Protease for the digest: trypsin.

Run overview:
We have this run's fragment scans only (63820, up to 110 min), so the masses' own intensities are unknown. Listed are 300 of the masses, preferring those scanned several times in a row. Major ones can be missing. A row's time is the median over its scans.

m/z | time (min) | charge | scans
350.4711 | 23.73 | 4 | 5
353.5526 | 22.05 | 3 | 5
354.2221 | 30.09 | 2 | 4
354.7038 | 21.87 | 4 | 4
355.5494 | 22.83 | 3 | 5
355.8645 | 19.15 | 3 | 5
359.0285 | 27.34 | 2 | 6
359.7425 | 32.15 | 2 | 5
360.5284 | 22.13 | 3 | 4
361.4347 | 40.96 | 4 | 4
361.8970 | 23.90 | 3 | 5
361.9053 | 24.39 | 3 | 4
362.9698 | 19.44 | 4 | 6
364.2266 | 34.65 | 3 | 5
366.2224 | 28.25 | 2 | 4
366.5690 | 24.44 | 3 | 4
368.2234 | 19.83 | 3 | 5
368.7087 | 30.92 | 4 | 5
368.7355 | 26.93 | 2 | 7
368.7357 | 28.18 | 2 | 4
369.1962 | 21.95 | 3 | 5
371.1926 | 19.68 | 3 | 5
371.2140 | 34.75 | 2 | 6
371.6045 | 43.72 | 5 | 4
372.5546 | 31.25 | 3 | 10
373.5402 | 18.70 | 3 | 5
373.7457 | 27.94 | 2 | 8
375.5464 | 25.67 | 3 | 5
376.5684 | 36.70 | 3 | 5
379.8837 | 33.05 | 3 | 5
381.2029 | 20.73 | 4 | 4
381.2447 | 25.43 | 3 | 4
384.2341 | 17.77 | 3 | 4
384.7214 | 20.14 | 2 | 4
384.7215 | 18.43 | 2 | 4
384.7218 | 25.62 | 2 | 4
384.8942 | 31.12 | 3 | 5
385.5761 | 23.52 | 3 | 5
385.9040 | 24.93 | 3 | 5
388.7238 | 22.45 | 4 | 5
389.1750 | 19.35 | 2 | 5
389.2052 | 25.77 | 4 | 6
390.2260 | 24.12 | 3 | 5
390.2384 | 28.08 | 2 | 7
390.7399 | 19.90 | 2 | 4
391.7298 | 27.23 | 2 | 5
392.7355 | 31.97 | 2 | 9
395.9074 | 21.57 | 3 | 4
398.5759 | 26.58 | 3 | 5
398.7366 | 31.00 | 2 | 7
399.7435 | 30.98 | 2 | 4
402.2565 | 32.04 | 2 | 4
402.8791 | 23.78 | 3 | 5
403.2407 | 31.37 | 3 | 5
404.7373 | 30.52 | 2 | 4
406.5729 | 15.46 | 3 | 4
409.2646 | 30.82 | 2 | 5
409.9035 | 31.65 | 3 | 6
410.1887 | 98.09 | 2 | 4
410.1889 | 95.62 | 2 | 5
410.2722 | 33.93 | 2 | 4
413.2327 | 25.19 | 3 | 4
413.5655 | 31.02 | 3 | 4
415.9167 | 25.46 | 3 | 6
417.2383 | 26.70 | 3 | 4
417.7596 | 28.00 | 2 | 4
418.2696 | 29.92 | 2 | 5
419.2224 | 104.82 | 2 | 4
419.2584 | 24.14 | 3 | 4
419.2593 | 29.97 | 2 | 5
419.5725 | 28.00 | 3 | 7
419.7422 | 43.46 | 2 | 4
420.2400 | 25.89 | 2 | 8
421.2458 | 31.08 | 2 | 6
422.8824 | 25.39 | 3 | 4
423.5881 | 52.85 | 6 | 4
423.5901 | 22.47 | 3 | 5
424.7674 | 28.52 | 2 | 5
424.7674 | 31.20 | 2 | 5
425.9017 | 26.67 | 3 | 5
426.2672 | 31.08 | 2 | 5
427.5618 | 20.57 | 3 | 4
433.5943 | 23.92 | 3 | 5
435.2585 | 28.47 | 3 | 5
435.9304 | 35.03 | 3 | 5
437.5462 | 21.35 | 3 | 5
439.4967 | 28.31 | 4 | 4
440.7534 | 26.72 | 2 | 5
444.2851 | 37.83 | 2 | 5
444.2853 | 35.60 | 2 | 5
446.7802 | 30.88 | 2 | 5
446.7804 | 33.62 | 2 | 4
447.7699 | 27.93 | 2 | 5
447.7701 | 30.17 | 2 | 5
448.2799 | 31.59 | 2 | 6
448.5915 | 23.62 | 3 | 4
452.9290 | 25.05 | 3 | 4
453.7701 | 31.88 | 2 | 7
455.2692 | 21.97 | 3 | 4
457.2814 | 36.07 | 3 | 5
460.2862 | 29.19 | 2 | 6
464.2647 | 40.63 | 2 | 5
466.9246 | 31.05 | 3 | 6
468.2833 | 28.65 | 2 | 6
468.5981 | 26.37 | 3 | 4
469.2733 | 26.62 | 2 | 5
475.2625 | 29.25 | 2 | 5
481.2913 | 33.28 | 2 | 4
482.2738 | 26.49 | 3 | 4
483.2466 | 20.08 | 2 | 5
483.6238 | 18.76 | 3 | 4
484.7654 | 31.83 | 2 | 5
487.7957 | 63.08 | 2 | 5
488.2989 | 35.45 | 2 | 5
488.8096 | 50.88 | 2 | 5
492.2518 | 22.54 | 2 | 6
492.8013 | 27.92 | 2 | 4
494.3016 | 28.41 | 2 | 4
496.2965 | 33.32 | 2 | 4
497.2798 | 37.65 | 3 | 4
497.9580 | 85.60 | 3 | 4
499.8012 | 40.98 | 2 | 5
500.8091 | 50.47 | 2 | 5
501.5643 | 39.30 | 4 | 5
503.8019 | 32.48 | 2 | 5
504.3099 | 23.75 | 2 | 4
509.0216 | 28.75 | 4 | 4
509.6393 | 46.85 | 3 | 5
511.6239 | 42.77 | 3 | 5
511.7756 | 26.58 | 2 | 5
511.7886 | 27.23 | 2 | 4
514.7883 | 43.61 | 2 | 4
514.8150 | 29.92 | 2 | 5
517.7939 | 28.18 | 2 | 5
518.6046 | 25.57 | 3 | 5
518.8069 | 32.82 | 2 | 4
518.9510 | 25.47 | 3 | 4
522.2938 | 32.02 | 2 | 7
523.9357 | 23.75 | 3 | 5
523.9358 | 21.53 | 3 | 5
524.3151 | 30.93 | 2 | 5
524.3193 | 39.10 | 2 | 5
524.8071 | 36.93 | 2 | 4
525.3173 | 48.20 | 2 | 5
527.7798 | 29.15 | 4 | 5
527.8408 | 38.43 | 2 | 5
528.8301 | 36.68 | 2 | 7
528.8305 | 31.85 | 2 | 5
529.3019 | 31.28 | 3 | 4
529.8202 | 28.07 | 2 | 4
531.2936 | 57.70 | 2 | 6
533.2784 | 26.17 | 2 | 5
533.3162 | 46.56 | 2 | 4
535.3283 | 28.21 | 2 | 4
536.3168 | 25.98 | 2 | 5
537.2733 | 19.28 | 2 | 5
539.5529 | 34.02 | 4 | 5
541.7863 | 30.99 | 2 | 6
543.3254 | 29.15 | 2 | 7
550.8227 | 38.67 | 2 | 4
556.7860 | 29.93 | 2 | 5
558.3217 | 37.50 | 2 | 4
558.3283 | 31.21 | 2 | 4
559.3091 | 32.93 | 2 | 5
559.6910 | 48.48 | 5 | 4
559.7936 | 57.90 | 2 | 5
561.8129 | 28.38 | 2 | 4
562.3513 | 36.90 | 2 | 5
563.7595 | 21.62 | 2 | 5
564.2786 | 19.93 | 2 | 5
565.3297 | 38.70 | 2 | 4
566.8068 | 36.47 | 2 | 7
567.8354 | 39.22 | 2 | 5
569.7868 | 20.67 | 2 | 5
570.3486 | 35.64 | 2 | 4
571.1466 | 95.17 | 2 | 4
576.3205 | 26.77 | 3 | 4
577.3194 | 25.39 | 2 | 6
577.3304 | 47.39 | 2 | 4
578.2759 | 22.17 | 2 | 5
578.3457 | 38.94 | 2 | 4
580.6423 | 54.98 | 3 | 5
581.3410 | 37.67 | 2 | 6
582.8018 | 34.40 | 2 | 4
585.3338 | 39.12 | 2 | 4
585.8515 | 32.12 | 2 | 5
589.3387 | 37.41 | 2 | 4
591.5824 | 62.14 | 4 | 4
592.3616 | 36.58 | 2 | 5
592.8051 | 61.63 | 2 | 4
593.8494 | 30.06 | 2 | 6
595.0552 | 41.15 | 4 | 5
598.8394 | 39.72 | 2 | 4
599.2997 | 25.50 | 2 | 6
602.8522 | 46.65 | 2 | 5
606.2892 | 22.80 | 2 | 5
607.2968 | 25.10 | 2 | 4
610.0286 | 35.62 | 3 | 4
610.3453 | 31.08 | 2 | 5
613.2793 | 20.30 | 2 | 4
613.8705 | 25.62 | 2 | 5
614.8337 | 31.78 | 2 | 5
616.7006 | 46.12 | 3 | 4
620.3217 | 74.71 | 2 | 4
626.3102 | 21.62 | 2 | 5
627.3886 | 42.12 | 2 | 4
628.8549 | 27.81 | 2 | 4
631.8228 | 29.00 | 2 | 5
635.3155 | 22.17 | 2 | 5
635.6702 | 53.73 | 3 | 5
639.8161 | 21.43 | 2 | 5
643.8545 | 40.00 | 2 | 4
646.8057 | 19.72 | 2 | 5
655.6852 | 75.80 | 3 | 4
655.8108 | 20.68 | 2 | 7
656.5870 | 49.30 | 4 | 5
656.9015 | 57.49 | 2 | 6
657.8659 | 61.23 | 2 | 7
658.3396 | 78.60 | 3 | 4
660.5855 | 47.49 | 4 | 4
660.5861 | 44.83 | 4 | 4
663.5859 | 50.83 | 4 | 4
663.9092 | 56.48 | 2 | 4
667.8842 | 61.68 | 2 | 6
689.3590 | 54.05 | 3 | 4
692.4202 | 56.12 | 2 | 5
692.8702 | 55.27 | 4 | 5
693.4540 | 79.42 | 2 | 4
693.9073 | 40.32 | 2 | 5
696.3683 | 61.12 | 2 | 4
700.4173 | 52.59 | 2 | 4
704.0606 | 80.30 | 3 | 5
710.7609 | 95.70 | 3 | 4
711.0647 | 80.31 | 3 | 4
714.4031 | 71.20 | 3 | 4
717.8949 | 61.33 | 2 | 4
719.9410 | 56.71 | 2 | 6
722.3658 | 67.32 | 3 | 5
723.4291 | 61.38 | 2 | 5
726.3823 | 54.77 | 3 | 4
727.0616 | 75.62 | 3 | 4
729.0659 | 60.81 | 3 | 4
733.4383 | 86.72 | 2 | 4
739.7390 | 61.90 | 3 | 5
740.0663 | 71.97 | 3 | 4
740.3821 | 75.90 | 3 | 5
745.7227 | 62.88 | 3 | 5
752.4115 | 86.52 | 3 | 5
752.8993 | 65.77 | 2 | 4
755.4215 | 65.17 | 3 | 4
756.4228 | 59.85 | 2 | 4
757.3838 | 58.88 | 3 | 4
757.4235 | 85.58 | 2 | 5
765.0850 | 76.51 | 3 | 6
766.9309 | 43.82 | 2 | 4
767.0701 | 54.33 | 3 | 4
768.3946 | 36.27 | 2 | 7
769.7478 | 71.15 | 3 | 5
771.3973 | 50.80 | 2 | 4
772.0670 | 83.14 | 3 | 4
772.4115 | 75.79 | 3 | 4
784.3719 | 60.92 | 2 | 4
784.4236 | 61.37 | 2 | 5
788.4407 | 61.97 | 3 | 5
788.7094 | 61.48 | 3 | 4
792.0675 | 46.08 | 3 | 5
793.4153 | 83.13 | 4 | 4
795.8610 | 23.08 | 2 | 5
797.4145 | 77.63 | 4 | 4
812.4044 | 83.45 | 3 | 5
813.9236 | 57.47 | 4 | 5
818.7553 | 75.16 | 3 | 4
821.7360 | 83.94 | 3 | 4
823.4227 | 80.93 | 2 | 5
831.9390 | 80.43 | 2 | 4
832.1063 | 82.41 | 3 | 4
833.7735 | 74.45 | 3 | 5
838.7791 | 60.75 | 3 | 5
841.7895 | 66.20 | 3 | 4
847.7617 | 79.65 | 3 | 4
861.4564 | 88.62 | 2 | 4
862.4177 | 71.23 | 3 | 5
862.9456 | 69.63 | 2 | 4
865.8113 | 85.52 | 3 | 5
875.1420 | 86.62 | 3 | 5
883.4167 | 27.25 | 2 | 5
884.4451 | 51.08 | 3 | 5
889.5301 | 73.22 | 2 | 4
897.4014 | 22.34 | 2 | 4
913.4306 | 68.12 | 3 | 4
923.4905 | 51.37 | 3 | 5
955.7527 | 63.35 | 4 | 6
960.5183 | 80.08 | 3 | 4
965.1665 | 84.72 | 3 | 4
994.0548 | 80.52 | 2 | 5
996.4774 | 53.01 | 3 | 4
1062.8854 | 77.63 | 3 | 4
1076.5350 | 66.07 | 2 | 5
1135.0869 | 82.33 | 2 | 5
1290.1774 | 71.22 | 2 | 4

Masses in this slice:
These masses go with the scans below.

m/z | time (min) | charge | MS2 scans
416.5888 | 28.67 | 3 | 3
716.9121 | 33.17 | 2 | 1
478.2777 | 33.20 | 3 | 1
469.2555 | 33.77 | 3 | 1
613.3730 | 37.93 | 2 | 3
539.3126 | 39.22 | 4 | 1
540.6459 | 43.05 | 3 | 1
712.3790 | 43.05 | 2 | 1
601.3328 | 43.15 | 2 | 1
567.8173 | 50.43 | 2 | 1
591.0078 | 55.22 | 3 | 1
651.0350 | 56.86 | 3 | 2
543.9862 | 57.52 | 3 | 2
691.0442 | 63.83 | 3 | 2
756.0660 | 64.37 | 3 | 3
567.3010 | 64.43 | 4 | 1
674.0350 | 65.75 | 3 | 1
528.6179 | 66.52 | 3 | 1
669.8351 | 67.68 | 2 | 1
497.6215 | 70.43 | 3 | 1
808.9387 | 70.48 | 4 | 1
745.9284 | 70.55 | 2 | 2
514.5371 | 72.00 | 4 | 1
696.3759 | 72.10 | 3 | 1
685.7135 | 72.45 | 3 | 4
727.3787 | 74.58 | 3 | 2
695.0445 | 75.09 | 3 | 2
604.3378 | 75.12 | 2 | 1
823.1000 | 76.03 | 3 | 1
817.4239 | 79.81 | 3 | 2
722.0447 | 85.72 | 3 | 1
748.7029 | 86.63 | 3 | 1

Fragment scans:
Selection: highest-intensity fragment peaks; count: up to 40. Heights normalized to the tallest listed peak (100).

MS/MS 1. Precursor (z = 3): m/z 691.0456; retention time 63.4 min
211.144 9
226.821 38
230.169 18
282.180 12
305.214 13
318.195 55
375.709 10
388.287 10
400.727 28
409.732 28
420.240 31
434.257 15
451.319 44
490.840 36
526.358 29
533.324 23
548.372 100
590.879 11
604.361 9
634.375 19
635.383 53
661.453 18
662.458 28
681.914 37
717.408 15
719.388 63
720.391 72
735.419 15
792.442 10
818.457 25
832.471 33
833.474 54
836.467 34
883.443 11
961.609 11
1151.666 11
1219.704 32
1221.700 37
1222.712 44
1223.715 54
Marked peaks: y1 +K[+304.2071] at 451.319, y4 +DDW[+15.9949] at 883.443, y10++ at 719.388, b1 +[+304.2071]-E at 434.257, b2 +V at 533.324, b3 +T at 634.375, b4 +T at 735.419, b5 +T at 836.467, y2-H2O at 635.383, y3-H2O++ at 375.709, b4-H2O at 717.408, b5-H2O at 818.457, int. PLA at 282.180, tag ion at 305.214
Sequences that fit: {"[+304.2071]-EVTTTPLAADDW[+15.9949]K[+304.2071]": "70%", "anything else": "30%"}

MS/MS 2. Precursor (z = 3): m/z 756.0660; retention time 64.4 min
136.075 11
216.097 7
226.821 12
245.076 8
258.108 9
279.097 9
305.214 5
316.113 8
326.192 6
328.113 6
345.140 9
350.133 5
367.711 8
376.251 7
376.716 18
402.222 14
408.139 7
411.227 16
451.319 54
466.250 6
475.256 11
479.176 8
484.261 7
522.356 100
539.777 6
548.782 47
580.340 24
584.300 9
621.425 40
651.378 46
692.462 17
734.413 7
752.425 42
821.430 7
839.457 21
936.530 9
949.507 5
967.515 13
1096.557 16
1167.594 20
Marked peaks: y1 +K[+304.2071] at 451.319, y2 +A at 522.356, y3 +V at 621.425, y4 +A at 692.462, y6 +DE at 936.530, b1 +[+304.2071]-A at 376.251, b3 +GF at 580.340, b4 +A at 651.378, b5 +T at 752.425, b6 +S at 839.457, b7 +Q at 967.515, b8 +E at 1096.557, b9 +A at 1167.594, b5-H2O at 734.413, b7-H2O at 949.507, int. SQ at 216.097, int. DE at 245.076, int. QE at 258.108, int. YD at 279.097, int. DEA at 316.113, int. SQE at 345.140, int. AYD at 350.133, int. YDE at 408.139, int. EAYD at 479.176, imm. Y at 136.075, tag ion at 305.214
Sequences that fit: {"[+304.2071]-AGFATSQEAYDEAVAK[+304.2071]": "99%"}

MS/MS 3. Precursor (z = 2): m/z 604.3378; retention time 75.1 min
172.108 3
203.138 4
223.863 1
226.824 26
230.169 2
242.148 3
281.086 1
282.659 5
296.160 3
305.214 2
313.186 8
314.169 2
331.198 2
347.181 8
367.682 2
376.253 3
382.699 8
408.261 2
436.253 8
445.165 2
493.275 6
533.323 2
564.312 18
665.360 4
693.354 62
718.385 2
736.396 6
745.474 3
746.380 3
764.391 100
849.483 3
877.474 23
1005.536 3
Marked peaks: y2 +AL at 203.138, y3 +Q at 331.198, b1 +[+304.2071]-M at 436.253, b2 +G at 493.275, b3 +A at 564.312, b4 +E at 693.354, b5 +A at 764.391, b6 +I at 877.474, b7 +Q at 1005.536, y3-H2O at 313.186, y3-NH3 at 314.169, b5-H2O at 746.380, a1 at 408.261, a4 at 665.360, a5 at 736.396, a6 at 849.483, int. IQ at 242.148, tag ion at 305.214
Sequences that fit: {"[+304.2071]-MGAEAIQAL": "99%"}

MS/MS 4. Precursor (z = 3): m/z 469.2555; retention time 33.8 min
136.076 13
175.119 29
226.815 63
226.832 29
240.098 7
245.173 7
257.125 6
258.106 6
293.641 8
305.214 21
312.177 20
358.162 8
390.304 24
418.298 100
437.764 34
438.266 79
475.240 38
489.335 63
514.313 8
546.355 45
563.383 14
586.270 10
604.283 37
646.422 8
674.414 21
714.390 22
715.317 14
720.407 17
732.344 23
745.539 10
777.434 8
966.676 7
Marked peaks: y1 +R at 175.119, y2 +H at 312.177, y3 +Y at 475.240, y4 +E at 604.283, y5 +Q at 732.344, b1 +[+304.2071]-L at 418.298, b2 +A at 489.335, b3 +G at 546.355, b4 +Q at 674.414, y4-H2O at 586.270, y4-H2O++ at 293.641, y5-NH3 at 715.317, y5-NH3++ at 358.162, a1 at 390.304, a4 at 646.422, int. QE-H2O at 240.098, int. QQ at 257.125, int. QE at 258.106, imm. Y at 136.076, tag ion at 305.214
Sequences that fit: {"[+304.2071]-LAGQQEYHR": "99%"}

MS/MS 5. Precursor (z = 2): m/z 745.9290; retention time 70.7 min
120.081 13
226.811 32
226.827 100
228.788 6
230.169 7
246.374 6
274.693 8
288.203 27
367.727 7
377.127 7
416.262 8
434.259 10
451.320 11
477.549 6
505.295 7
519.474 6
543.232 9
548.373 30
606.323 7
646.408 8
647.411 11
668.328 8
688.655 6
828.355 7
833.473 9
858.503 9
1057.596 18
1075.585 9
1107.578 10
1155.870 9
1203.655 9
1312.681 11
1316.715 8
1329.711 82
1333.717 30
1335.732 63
Marked peaks: y2 +IR at 288.203, y3 +Q at 416.262, y7 at 858.503, y9 +AQ at 1057.596, b1 +[+304.2071]-E at 434.259, b2 +A at 505.295, b5 +QSL at 833.473, b7 +LE at 1075.585, b8 +Q at 1203.655, b9 +I at 1316.715
Sequences that fit: {"[+304.2071]-EAQSLLEQIR": "99%"}

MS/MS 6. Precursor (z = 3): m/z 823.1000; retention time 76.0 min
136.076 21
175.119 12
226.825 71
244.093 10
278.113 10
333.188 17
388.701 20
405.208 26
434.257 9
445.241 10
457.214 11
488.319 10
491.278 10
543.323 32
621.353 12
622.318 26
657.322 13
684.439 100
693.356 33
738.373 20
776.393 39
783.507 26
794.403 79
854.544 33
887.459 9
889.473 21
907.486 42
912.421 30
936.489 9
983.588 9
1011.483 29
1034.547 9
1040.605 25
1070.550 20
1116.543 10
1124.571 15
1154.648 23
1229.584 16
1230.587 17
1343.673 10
Marked peaks: y1 +R at 175.119, y4 +TVL at 488.319, y6 +PV at 684.439, y7 +V at 783.507, y8 +A at 854.544, y9 +E at 983.588, y10 +G at 1040.605, y11 +N at 1154.648, b1 +[+304.2071]-E at 434.257, b2 +G at 491.278, b3 +M at 622.318, b4 +A at 693.356, b5 +T at 794.403, b6 +I at 907.486, b7 +Y at 1070.550, b5-H2O at 776.393, b6-H2O at 889.473, int. NE at 244.093, int. YN at 278.113, imm. Y at 136.076
Sequences that fit: {"[+304.2071]-EGMATIYNENGEAVPVTVLR": "99%"}

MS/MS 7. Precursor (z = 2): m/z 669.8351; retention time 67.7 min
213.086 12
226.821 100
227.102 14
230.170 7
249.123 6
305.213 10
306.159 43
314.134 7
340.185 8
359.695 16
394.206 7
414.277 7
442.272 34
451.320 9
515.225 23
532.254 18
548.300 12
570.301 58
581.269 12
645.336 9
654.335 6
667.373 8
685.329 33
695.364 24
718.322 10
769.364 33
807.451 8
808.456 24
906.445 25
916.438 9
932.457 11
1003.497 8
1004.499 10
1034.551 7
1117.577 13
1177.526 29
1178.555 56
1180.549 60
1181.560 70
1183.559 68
Marked peaks: y4 at 570.301, y5 +D at 685.329, b3 +[+304.2071]-YAD at 654.335, b4 +D at 769.364, b5 +F at 916.438, tag ion at 305.213
Sequences that fit: {"[+304.2071]-YADDFFTR": "90%"}
Probable co-eluting peptide: [+304.2071]-HFESTPDTPEIIATIHGEGYR, 4+, precursor 669.34. Ions: y5 at 581.269, y6 at 718.322, y8 at 932.457, y9 at 1003.497

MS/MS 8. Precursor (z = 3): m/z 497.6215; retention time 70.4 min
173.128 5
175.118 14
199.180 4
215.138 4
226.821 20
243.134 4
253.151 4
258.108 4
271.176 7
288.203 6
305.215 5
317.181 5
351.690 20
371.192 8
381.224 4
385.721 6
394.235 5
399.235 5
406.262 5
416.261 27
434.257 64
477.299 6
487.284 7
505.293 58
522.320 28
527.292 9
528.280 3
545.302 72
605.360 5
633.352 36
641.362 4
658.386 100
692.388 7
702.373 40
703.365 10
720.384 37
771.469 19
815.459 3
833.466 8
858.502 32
Same neutral mass as scan 5, in a different charge state and at about the same time. The peaks in common include that scan's b1, b2, b5, y2, y3 and y7.
Marked peaks: y1 +R at 175.118, y2 +I at 288.203, y3 +Q at 416.261, y4 +E at 545.302, y5 +L at 658.386, y6 +L at 771.469, y7 +S at 858.502, b1 +[+304.2071]-E at 434.257, b2 +A at 505.293, b3 +Q at 633.352, b4 +S at 720.384, b5 +L at 833.466, y2-NH3 at 271.176, y3-NH3 at 399.235, y4-H2O at 527.292, y4-NH3 at 528.280, y5-NH3 at 641.362, b2-H2O at 487.284, b4-H2O at 702.373, b5-H2O at 815.459, a1 at 406.262, a2 at 477.299, a3 at 605.360, a4 at 692.388, int. LE-CO at 215.138, int. LE at 243.134, int. EQ at 258.108, int. LEQ at 371.192, tag ion at 305.215
Sequences that fit: {"[+304.2071]-EAQSLLEQIR": "99%"}

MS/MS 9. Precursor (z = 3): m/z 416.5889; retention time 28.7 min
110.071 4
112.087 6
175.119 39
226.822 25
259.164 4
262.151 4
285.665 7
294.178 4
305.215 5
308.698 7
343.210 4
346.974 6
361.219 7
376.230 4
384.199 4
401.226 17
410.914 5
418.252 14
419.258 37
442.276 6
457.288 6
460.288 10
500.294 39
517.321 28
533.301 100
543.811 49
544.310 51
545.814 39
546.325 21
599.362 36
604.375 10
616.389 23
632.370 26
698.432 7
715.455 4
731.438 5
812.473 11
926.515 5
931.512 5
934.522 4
Marked peaks: y1 +R at 175.119, y3 +SR at 418.252, y4 +V at 517.321, y4++ at 259.164, y5 +V at 616.389, y5++ at 308.698, y6 +V at 715.455, b1 +[+304.2071]-N at 419.258, b2 +N at 533.301, b3 +V at 632.370, b4 +V at 731.438, y3-NH3 at 401.226, y4-NH3 at 500.294, y5-NH3 at 599.362, y6-NH3 at 698.432, y7-NH3 at 812.473, a3 at 604.375, precursor-NH3+++ at 410.914, int. VSR at 343.210, int. VVSR at 442.276, imm. R-NH3 at 112.087, tag ion at 305.215
Sequences that fit: {"[+304.2071]-NNVVVSRR": "99%"}

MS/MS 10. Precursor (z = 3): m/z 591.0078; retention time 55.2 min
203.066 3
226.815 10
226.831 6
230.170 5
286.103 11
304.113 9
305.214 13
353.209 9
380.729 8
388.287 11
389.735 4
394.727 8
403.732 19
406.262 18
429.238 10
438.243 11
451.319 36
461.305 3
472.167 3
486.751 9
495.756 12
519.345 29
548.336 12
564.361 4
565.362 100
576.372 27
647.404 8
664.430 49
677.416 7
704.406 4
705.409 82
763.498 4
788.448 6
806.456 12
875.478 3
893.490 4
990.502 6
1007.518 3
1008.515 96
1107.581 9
Marked peaks: y1 +K[+304.2071] at 451.319, y2 +N at 565.362, y3 +V at 664.430, y4 +V at 763.498, b1 +[+304.2071]-T at 406.262, b2 +L at 519.345, b3 +G at 576.372, b4 +E at 705.409, b5 +T at 806.456, b6 +S at 893.490, b7 +D at 1008.515, b8 +V at 1107.581, y2-NH3 at 548.336, y3-NH3 at 647.404, b5-H2O at 788.448, b6-H2O at 875.478, b7-H2O at 990.502, a4 at 677.416, int. SD at 203.066, int. TSD-H2O at 286.103, int. TSD at 304.113, tag ion at 305.214
Sequences that fit: {"[+304.2071]-TLGETSDVVNK[+304.2071]": "99%"}

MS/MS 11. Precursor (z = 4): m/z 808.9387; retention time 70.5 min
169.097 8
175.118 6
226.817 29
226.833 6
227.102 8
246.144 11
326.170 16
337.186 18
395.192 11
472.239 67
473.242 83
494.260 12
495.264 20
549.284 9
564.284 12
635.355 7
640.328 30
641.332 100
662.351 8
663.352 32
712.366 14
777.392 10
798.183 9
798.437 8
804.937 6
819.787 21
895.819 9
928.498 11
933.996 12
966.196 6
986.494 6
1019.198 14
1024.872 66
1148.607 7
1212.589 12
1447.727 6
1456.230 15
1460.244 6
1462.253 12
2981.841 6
Marked peaks: y1 +R at 175.118, y8 at 986.494, y10 +PE at 1212.589, b2 +[+304.2071]-ED at 549.284, b4 +LD at 777.392
Sequences that fit: {"[+304.2071]-EDLDK[+304.2071]GTPTVISRPESEFTAIYR": "60%", "anything else": "40%"}

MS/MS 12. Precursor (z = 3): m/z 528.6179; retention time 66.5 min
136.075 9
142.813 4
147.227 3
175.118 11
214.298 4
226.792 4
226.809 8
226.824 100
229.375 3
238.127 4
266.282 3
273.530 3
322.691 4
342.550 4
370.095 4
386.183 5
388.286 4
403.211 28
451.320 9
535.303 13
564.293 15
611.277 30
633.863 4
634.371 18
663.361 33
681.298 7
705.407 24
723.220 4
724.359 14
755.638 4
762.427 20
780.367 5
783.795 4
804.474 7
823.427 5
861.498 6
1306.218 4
Marked peaks: y1 +R at 175.118, y3 +PM at 403.211, y5 +YD at 681.298, y6 +V at 780.367, b2 +[+304.2071]-TE at 535.303, b3 +V at 634.371, b4 +A at 705.407, b5 +V at 804.474, y3-NH3 at 386.183, imm. Y at 136.075
Sequences that fit: {"[+304.2071]-TEVAVVYDPMR": "99%"}

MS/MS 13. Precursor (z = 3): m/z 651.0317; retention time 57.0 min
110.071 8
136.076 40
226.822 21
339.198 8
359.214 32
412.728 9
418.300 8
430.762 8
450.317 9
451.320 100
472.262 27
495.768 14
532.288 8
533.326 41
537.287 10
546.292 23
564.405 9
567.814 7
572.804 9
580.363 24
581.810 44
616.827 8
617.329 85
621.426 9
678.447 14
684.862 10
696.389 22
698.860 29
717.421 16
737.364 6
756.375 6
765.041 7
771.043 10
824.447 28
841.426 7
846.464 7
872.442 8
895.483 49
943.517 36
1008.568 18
Marked peaks: y1 +K[+304.2071] at 451.320, y2 +E at 580.363, y3 +H at 717.421, y3++ at 359.214, y4 +E at 846.464, y5 +P at 943.517, y5++ at 472.262, b1 +[+304.2071]-I at 418.300, b2 +D at 533.326, b3 +Y at 696.389, b4 +Q at 824.447, b5 +A at 895.483, b6 +L at 1008.568, imm. H at 110.071, imm. Y at 136.076
Sequences that fit: {"[+304.2071]-IDYQALPEHEK[+304.2071]": "99%"}

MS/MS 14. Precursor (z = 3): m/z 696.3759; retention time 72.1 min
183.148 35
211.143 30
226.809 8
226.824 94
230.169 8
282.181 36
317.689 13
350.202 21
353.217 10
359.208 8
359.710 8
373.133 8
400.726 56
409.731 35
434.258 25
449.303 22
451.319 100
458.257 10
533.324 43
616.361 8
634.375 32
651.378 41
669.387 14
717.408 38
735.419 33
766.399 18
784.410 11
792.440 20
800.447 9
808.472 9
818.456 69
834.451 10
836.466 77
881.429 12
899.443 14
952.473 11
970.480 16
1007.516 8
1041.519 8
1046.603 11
Marked peaks: y1 +K[+304.2071] at 451.319, y2 +W[+31.9898] at 669.387, y3 +D at 784.410, y4 +D at 899.443, y5 +A at 970.480, y6 +A at 1041.519, b1 +[+304.2071]-E at 434.258, b2 +V at 533.324, b3 +T at 634.375, b4 +T at 735.419, b5 +T at 836.466, b7 +PL at 1046.603, y2-H2O at 651.378, y3-H2O at 766.399, y4-H2O at 881.429, y5-H2O at 952.473, b3-H2O at 616.361, b4-H2O at 717.408, b5-H2O at 818.456, a5 at 808.472, int. PL-CO at 183.148, int. PL at 211.143, int. PLA at 282.181, int. PLAA at 353.217, int. AADD at 373.133
Sequences that fit: {"[+304.2071]-EVTTTPLAADDW[+31.9898]K[+304.2071]": "90%"}

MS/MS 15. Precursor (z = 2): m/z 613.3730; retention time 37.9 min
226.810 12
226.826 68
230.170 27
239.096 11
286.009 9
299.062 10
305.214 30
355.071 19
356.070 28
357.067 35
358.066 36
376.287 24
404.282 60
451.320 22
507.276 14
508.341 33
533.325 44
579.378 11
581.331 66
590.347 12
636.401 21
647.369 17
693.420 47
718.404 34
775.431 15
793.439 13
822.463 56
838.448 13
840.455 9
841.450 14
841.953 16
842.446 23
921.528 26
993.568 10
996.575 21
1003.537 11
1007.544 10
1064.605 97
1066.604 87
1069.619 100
Marked peaks: y1 +K[+304.2071] at 451.320, y2 +G at 508.341, y3 +A at 579.378, y4 +G at 636.401, y5 +G at 693.420, y6 +E at 822.463, b1 +[+304.2071]-V at 404.282, b2 +E at 533.325, b3 +G at 590.347, b4 +G at 647.369, b5 +A at 718.404, b6 +G at 775.431, a1 at 376.287, tag ion at 305.214
Sequences that fit: {"[+304.2071]-VEGGAGK[+304.2071]": "99%"}

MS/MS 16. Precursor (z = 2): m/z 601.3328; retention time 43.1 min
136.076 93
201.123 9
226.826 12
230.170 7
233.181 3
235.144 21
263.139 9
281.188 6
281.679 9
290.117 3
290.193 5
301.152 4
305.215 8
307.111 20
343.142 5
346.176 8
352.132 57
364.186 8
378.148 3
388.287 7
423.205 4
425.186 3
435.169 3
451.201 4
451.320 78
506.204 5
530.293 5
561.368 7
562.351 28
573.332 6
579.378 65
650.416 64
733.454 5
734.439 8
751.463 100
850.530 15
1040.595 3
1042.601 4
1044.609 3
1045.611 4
Marked peaks: y1 +K[+304.2071] at 451.320, y2 +Q at 579.378, y3 +A at 650.416, y4 +T at 751.463, y5 +V at 850.530, b3 +GMY at 352.132, b4 +V at 451.201, y2-H2O at 561.368, y2-NH3 at 562.351, y4-H2O at 733.454, y4-NH3 at 734.439, a4 at 423.205, int. VT at 201.123, int. YV-CO at 235.144, int. YV at 263.139, int. TAQ at 301.152, int. YVT-H2O at 346.176, int. YVT at 364.186, imm. Y at 136.076, tag ion at 305.215
Sequences that fit: {"GMYVTAQK[+304.2071]": "99%"}

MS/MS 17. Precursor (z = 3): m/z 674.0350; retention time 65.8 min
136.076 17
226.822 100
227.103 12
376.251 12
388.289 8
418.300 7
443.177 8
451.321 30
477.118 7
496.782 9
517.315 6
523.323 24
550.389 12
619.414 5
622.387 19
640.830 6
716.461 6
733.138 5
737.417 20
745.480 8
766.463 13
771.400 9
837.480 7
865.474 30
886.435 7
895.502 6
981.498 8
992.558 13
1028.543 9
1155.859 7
Marked peaks: y1 +K[+304.2071] at 451.321, y2 +V at 550.389, y4 +TD at 766.463, y5 +E at 895.502, y6 +P at 992.558, y6++ at 496.782, b1 +[+304.2071]-A at 376.251, b2 +F at 523.323, b3 +V at 622.387, b4 +D at 737.417, b5 +Q at 865.474, b6 +Y at 1028.543, a5 at 837.480, int. PE at 227.103, int. PETD at 443.177, imm. Y at 136.076
Sequences that fit: {"[+304.2071]-AFVDQYPETDVK[+304.2071]": "99%"}

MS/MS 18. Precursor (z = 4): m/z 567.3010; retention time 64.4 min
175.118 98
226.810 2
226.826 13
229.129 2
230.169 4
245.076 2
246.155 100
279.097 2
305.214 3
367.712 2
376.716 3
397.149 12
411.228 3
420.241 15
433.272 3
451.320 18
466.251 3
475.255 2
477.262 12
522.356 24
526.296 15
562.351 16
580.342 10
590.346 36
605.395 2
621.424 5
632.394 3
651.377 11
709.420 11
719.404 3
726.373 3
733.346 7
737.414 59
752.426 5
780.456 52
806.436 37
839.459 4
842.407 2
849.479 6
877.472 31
Same neutral mass as scan 2, at another charge and at about the same time. Recurring here: scan 2's b3, b4, b5, b6, y1, y2 and y3.
Marked peaks: y1 +K[+304.2071] at 451.320, y2 +A at 522.356, y3 +V at 621.424, b2 +[+304.2071]-AG at 433.272, b3 +F at 580.342, b4 +A at 651.377, b5 +T at 752.426, b6 +S at 839.459, tag ion at 305.214
Sequences that fit: {"[+304.2071]-AGFATSQEAYDEAVAK[+304.2071]": "90%"}

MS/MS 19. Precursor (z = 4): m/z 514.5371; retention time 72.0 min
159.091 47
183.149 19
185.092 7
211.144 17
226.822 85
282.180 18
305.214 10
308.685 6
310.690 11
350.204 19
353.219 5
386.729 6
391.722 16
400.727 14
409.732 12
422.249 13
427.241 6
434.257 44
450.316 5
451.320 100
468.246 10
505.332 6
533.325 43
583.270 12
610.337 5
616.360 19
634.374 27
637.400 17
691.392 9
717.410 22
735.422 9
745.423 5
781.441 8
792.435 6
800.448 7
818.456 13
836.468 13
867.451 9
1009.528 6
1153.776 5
Relative to scan 14, the neutral mass is about 31.99 Da lighter. Recurring here: scan 14's b1, b2, b3, b4, b5 and y1. Moved by the same mass: scan 14's y2 to 637.400, y4 to 867.451, y6 to 1009.528.
Marked peaks: y1 +K[+304.2071] at 451.320, y2 +W at 637.400, y4 +DD at 867.451, y6 +AA at 1009.528, y8++ +PL at 610.337, b1 +[+304.2071]-E at 434.257, b2 +V at 533.325, b3 +T at 634.374, b4 +T at 735.422, b5 +T at 836.468, y2-NH3++ at 310.690, b3-H2O at 616.360, b4-H2O at 717.410, b5-H2O at 818.456, a2 at 505.332, int. PL-CO at 183.149, int. PL at 211.144, int. PLA at 282.180, int. PLAA at 353.219, int. PLAAD at 468.246, int. PLAADD at 583.270, imm. W at 159.091, tag ion at 305.214
Sequences that fit: {"[+304.2071]-EVTTTPLAADDWK[+304.2071]": "99%"}

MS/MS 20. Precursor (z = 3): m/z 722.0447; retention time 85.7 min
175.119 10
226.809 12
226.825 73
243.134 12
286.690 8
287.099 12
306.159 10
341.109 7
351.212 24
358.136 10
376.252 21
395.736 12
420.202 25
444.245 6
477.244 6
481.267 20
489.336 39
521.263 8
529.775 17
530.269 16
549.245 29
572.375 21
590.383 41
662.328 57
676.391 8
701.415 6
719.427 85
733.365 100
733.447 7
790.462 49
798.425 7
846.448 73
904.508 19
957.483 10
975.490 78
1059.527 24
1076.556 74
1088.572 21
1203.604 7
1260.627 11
Marked peaks: y1 +R at 175.119, y2 +M at 306.159, y3 +N at 420.202, y4 +E at 549.245, y5 +I at 662.328, y6 +A at 733.365, y7 +L at 846.448, y8 +E at 975.490, y9 +I at 1088.572, y10 +D at 1203.604, y11 +G at 1260.627, b1 +[+304.2071]-A at 376.252, b2 +L at 489.336, b3 +T at 590.383, b4 +E at 719.427, b5 +A at 790.462, b6 +N at 904.508, b8 +GD at 1076.556, y8-H2O at 957.483, b3-H2O at 572.375, b4-H2O at 701.415, b8-NH3 at 1059.527, int. IE at 243.134, int. NGD at 287.099, int. ANGD at 358.136
Sequences that fit: {"[+304.2071]-ALTEANGDIELAIENMR": "99%"}

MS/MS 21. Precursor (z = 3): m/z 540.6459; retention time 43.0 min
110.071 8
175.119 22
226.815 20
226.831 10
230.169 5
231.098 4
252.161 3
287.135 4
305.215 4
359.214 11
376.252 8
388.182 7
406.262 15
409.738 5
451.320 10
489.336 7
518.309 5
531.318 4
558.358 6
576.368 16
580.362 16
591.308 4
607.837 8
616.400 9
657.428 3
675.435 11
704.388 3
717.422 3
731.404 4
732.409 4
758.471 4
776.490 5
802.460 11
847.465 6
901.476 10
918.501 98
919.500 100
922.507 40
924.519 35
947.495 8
Marked peaks: y1 +K[+304.2071] at 451.320, y2 +E at 580.362, y3 +H at 717.422, y3++ at 359.214, y4++ +T at 409.738, y8++ at 607.837, b1 +[+304.2071]-T at 406.262, b3 +PL at 616.400, b5 +AD at 802.460, imm. H at 110.071, tag ion at 305.215
Sequences that fit: {"[+304.2071]-TPLADTHEK[+304.2071]": "99%"}
Probable co-eluting peptide: [+304.2071]-AISVTER, 2+, precursor 540.32. Ions: y1 at 175.119, b2 at 489.336, b3 at 576.368, y5 at 591.308, b4 at 675.435, y6 at 704.388

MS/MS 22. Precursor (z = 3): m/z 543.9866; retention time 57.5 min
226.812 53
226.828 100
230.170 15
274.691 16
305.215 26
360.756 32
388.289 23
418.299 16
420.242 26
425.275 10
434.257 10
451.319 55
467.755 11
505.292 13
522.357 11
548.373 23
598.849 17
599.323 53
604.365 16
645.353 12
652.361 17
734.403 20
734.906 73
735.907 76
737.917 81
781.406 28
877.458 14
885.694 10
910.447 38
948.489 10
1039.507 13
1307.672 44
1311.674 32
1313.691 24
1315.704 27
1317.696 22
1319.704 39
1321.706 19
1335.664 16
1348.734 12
Marked peaks: y1 +K[+304.2071] at 451.319, y3++ +LR at 360.756, y4++ +E at 425.275, y7++ +AFE at 598.849, b1 +[+304.2071]-E at 434.257, b2 +A at 505.292, b3 +F at 652.361, b4 +E at 781.406, b5 +E at 910.447, tag ion at 305.215
Sequences that fit: {"[+304.2071]-EAFEELRK[+304.2071]": "99%"}

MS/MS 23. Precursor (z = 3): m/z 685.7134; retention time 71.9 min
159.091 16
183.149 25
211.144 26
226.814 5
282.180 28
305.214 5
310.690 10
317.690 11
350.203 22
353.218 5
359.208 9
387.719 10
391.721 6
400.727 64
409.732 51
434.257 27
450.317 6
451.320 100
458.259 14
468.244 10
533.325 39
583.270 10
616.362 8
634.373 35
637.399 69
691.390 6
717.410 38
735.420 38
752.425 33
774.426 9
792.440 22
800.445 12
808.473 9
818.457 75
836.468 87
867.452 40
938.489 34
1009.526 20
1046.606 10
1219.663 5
Same neutral mass as scan 19, in a different charge state and at about the same time. The peaks in common include that scan's b2, b3, b4, b5, y1, y2, y4 and y6.
Marked peaks: y1 +K[+304.2071] at 451.320, y2 +W at 637.399, y3 +D at 752.425, y4 +D at 867.452, y5 +A at 938.489, y6 +A at 1009.526, y8 +PL at 1219.663, b1 +[+304.2071]-E at 434.257, b2 +V at 533.325, b3 +T at 634.373, b4 +T at 735.420, b5 +T at 836.468, b7 +PL at 1046.606, y2-NH3++ at 310.690, b3-H2O at 616.362, b4-H2O at 717.410, b5-H2O at 818.457, a5 at 808.473, int. PL-CO at 183.149, int. PL at 211.144, int. PLA at 282.180, int. PLAA at 353.218, int. PLAAD at 468.244, int. PLAADD at 583.270, imm. W at 159.091, tag ion at 305.214
Sequences that fit: {"[+304.2071]-EVTTTPLAADDWK[+304.2071]": "99%"}

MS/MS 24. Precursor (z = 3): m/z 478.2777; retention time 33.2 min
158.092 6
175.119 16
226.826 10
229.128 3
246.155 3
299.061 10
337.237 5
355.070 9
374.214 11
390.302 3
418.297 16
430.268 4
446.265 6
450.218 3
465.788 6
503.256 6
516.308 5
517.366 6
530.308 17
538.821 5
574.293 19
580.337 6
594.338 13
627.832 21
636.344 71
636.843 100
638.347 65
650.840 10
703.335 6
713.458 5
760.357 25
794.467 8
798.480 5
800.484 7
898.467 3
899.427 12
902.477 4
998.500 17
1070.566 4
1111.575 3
Marked peaks: y1 +R at 175.119, y2 +A at 246.155, y3 +Q at 374.214, y4 +E at 503.256, y5 +A at 574.293, y6 +E at 703.335, y7 +G at 760.357, b1 +[+304.2071]-I at 418.297, b2 +V at 517.366, b3++ +R at 337.237, b5++ +GE at 430.268, b6++ +A at 465.788, b7++ +E at 530.308, b8++ +Q at 594.338, y1-NH3 at 158.092, y2-NH3 at 229.128, y8-NH3 at 899.427, y8-NH3++ at 450.218, y9-NH3 at 998.500, b4-NH3 at 713.458, a1 at 390.302
Sequences that fit: {"[+304.2071]-IVRGEAEQAR": "99%"}

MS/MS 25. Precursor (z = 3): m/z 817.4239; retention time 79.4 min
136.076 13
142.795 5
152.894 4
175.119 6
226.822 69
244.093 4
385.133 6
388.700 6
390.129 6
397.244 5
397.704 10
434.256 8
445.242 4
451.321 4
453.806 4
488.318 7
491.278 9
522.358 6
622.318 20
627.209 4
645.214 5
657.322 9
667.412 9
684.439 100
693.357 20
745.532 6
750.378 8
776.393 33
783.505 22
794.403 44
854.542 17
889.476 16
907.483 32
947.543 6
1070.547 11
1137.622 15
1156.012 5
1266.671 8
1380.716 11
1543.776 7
Against scan 6, the neutral mass is about 17.03 Da lighter. Recurring here: scan 6's b5, b6, b7, y1, y4, y6, y7 and y8. Shifted by that mass: scan 6's y11 to 1137.622.
Marked peaks: y1 +R at 175.119, y4 +TVL at 488.318, y6 +PV at 684.439, y7 +V at 783.505, y8 +A at 854.542, y11 +N[-17.0265]GE at 1137.622, y12 +E at 1266.671, y13 +N at 1380.716, y14 +Y at 1543.776, b1 +[+304.2071]-E at 434.256, b2 +G at 491.278, b3 +M at 622.318, b4 +A at 693.357, b5 +T at 794.403, b6 +I at 907.483, b7 +Y at 1070.547, y6-NH3 at 667.412, b5-H2O at 776.393, b6-H2O at 889.476, int. NE at 244.093, int. VPVT at 397.244, imm. Y at 136.076
Sequences that fit: {"[+304.2071]-EGMATIYNEN[-17.0265]GEAVPVTVLR": "70%", "anything else": "30%"}

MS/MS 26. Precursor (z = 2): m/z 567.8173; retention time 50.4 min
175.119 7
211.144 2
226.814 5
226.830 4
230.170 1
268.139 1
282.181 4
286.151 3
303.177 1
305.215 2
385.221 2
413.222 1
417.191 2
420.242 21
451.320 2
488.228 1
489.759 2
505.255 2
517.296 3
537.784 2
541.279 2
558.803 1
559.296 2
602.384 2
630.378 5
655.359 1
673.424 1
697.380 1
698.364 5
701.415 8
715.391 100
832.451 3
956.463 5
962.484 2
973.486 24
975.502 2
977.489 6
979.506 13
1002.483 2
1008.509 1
Marked peaks: y1 +R at 175.119, y2 +Q at 303.177, y4 +AM at 505.255, y6 +PL at 715.391, b1 +[+304.2071]-D at 420.242, b2 +P at 517.296, b3 +L at 630.378, b4 +A at 701.415, b5 +M at 832.451, y2-NH3 at 286.151, y3-NH3 at 417.191, y4-NH3 at 488.228, y6-NH3 at 698.364, a3 at 602.384, a4 at 673.424, int. PL at 211.144, int. PLA at 282.181, int. PLAM at 413.222, int. PLAMQ at 541.279, tag ion at 305.215
Sequences that fit: {"[+304.2071]-DPLAMQR": "99%"}

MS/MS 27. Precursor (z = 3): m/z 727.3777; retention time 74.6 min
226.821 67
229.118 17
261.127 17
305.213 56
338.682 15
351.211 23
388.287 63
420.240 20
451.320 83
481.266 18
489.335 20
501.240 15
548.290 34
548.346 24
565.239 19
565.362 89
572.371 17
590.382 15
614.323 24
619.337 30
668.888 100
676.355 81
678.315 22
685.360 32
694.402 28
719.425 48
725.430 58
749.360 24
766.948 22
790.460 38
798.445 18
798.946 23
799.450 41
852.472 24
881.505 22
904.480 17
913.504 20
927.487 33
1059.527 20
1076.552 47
Against scan 20, this peptide measures about 16.00 Da heavier. Recurring here: that scan's b2, b3, b4, b5 and b8. Moved by the same mass: scan 20's y4 to 565.239, y6 to 749.360.
Marked peaks: y4 at 565.239, y6 +AI at 749.360, b2 +[+304.2071]-AL at 489.335, b3 +T at 590.382, b4 +E at 719.425, b5 +A at 790.460, b8 +NGD at 1076.552, y4-CH4SO at 501.240, y5-CH4SO at 614.323, y6-CH4SO at 685.360, y7-CH4SO at 798.445, y8-CH4SO at 927.487, b3-H2O at 572.371, b8-NH3 at 1059.527, tag ion at 305.213
Sequences that fit: {"[+304.2071]-ALTEANGDIELAIENM[+15.9949]R": "99%"}
Probable co-eluting peptide: [+304.2071]-DQAGIDK[+304.2071]IM[+15.9949]IDLDGTENK[+304.2071], 4+, precursor 726.90. Ions: y1 at 451.320, y2 at 565.362, b3 at 619.337, b4 at 676.355, y3 at 694.402, y5 at 852.472

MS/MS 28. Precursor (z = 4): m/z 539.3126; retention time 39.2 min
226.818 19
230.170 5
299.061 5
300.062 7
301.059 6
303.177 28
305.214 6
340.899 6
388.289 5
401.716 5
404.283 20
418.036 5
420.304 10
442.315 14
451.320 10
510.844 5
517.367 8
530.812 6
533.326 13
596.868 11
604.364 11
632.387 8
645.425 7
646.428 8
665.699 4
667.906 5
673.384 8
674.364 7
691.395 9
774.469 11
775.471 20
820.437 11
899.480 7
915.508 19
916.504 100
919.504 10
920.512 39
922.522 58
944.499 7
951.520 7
Marked peaks: y1 +K[+304.2071] at 451.320, y2++ +K[+304.2071] at 442.315, y3++ +H at 510.844, y3+++ at 340.899, y5++ +DG at 596.868, y6++ +A at 632.387, y7++ +A at 667.906, b1 +[+304.2071]-V at 404.283, b2 +E at 533.326, b3 +A at 604.364, b4 +S at 691.395, b5 +E at 820.437, b4-H2O at 673.384, b7-H2O at 944.499, tag ion at 305.214
Sequences that fit: {"[+304.2071]-VEASEAADGHK[+304.2071]K[+304.2071]": "99%"}

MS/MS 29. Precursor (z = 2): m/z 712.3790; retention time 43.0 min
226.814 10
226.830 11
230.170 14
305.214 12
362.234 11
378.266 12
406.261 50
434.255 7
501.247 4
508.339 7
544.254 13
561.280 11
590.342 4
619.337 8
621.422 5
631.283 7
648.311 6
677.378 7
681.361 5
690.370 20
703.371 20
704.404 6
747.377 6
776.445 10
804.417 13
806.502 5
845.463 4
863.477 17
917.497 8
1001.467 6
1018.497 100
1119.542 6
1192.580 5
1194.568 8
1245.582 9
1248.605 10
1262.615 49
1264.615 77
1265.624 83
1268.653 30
Marked peaks: y5 at 561.280, y6 +S at 648.311, y7 +V at 747.377, y10 +PSS at 1018.497, b1 +[+304.2071]-T at 406.261, b3 +PS at 590.342, b4 +S at 677.378, b5 +V at 776.445, b6 +S at 863.477, y5-NH3 at 544.254, y6-NH3 at 631.283, y10-NH3 at 1001.467, b6-H2O at 845.463, a1 at 378.266, precursor-H2O++ at 703.371, tag ion at 305.214
Sequences that fit: {"[+304.2071]-TPSSVSPMGTR": "99%"}

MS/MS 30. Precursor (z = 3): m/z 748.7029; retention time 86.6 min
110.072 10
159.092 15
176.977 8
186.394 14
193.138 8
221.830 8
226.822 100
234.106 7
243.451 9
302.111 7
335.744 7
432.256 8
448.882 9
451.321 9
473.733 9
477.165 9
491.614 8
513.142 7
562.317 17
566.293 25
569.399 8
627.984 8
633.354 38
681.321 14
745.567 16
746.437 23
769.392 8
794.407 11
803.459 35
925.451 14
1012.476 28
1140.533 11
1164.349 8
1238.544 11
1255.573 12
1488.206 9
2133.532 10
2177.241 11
Marked peaks: y4 at 566.293, y5 +D at 681.321, y6 +L at 794.407, y7 +M at 925.451, y8 +S at 1012.476, y9 +Q at 1140.533, y10 +D at 1255.573, b2 +[+304.2071]-EQ at 562.317, b3 +A at 633.354, b4 +L at 746.437, b5 +G at 803.459, y10-NH3 at 1238.544, int. WD at 302.111, imm. W at 159.092
Sequences that fit: {"[+304.2071]-EQALGWDQSMLDYLDR": "99%"}

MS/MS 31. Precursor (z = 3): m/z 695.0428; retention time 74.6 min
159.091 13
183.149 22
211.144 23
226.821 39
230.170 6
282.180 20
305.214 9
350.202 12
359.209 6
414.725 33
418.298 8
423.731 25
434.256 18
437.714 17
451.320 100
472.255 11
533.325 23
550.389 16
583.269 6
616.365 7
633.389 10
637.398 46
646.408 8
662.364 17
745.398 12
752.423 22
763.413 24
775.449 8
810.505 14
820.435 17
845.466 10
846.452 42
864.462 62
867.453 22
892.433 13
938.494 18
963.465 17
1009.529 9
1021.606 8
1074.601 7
Against scan 19, this peptide measures about 27.99 Da heavier. Recurring here: that scan's b1, b2, y1, y2, y4 and y6. Moved by the same mass: scan 19's b3 to 662.364, b4 to 763.413, b5 to 864.462.
Marked peaks: y1 +K[+304.2071] at 451.320, y2 +W at 637.398, y3 +D at 752.423, y4 +D at 867.453, y5 +A at 938.494, y6 +A at 1009.529, b1 +[+304.2071]-E at 434.256, b2 +V at 533.325, b3 +T[+27.9949] at 662.364, b4 +T at 763.413, b5 +T at 864.462, b7 +PL at 1074.601, b4-H2O at 745.398, b5-H2O at 846.452, int. PL-CO at 183.149, int. PL at 211.144, int. PLA at 282.180, int. PLAADD at 583.269, imm. W at 159.091, tag ion at 305.214
Sequences that fit: {"[+304.2071]-EVT[+27.9949]TTPLAADDWK[+304.2071]": "55%", "[+304.2071]-EVTT[+27.9949]TPLAADDWK[+304.2071]": "30%"}
The fragments leave the site open.

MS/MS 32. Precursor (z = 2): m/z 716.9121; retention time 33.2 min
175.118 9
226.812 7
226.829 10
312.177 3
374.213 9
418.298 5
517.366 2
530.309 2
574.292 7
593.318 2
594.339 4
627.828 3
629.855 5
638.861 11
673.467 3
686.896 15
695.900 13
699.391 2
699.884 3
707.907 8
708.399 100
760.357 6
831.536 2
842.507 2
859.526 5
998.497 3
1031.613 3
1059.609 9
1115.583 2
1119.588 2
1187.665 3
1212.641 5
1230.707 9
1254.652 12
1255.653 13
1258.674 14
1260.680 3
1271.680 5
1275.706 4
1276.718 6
The same neutral mass as scan 24, at another charge and at about the same time. Recurring here: that scan's b1, b2, b7++, b8++, y1, y3, y5 and y7.
Marked peaks: y1 +R at 175.118, y3 +QA at 374.213, y5 +AE at 574.292, y7 +GE at 760.357, b1 +[+304.2071]-I at 418.298, b2 +V at 517.366, b3 +R at 673.467, b5 +GE at 859.526, b7 +AE at 1059.609, b7++ at 530.309, b8 +Q at 1187.665, b8++ at 594.339, b9++ +A at 629.855, y9-NH3 at 998.497, b5-NH3 at 842.507, a5 at 831.536, a7 at 1031.613, precursor-H2O++ at 707.907, precursor-NH3++ at 708.399
Sequences that fit: {"[+304.2071]-IVRGEAEQAR": "99%"}

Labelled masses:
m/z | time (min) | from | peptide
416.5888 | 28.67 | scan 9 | [+304.2071]-NNVVVSRR
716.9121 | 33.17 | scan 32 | [+304.2071]-IVRGEAEQAR
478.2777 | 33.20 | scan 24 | [+304.2071]-IVRGEAEQAR
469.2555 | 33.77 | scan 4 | [+304.2071]-LAGQQEYHR
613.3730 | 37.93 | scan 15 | [+304.2071]-VEGGAGK[+304.2071]
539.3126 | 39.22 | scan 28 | [+304.2071]-VEASEAADGHK[+304.2071]K[+304.2071]
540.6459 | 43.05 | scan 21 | [+304.2071]-TPLADTHEK[+304.2071]
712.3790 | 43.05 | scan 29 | [+304.2071]-TPSSVSPMGTR
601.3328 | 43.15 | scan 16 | GMYVTAQK[+304.2071]
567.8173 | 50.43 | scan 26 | [+304.2071]-DPLAMQR
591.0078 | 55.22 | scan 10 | [+304.2071]-TLGETSDVVNK[+304.2071]
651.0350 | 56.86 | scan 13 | [+304.2071]-IDYQALPEHEK[+304.2071]
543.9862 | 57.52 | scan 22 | [+304.2071]-EAFEELRK[+304.2071]
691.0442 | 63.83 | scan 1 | [+304.2071]-EVTTTPLAADDW[+15.9949]K[+304.2071] (uncertain)
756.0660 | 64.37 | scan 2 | [+304.2071]-AGFATSQEAYDEAVAK[+304.2071]
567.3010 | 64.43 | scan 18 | [+304.2071]-AGFATSQEAYDEAVAK[+304.2071]
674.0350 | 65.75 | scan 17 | [+304.2071]-AFVDQYPETDVK[+304.2071]
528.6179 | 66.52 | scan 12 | [+304.2071]-TEVAVVYDPMR
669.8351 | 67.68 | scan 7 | [+304.2071]-YADDFFTR
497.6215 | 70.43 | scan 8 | [+304.2071]-EAQSLLEQIR
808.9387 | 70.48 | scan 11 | [+304.2071]-EDLDK[+304.2071]GTPTVISRPESEFTAIYR (uncertain)
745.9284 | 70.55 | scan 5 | [+304.2071]-EAQSLLEQIR
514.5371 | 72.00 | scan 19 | [+304.2071]-EVTTTPLAADDWK[+304.2071]
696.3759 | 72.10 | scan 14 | [+304.2071]-EVTTTPLAADDW[+31.9898]K[+304.2071]
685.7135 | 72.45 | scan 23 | [+304.2071]-EVTTTPLAADDWK[+304.2071]
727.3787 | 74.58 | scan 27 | [+304.2071]-ALTEANGDIELAIENM[+15.9949]R
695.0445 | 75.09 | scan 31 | [+304.2071]-EVT[+27.9949]TTPLAADDWK[+304.2071] (site uncertain)
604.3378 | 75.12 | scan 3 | [+304.2071]-MGAEAIQAL
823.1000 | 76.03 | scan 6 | [+304.2071]-EGMATIYNENGEAVPVTVLR
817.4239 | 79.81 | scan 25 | [+304.2071]-EGMATIYNEN[-17.0265]GEAVPVTVLR (uncertain)
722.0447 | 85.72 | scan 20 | [+304.2071]-ALTEANGDIELAIENMR
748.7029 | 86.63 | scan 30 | [+304.2071]-EQALGWDQSMLDYLDR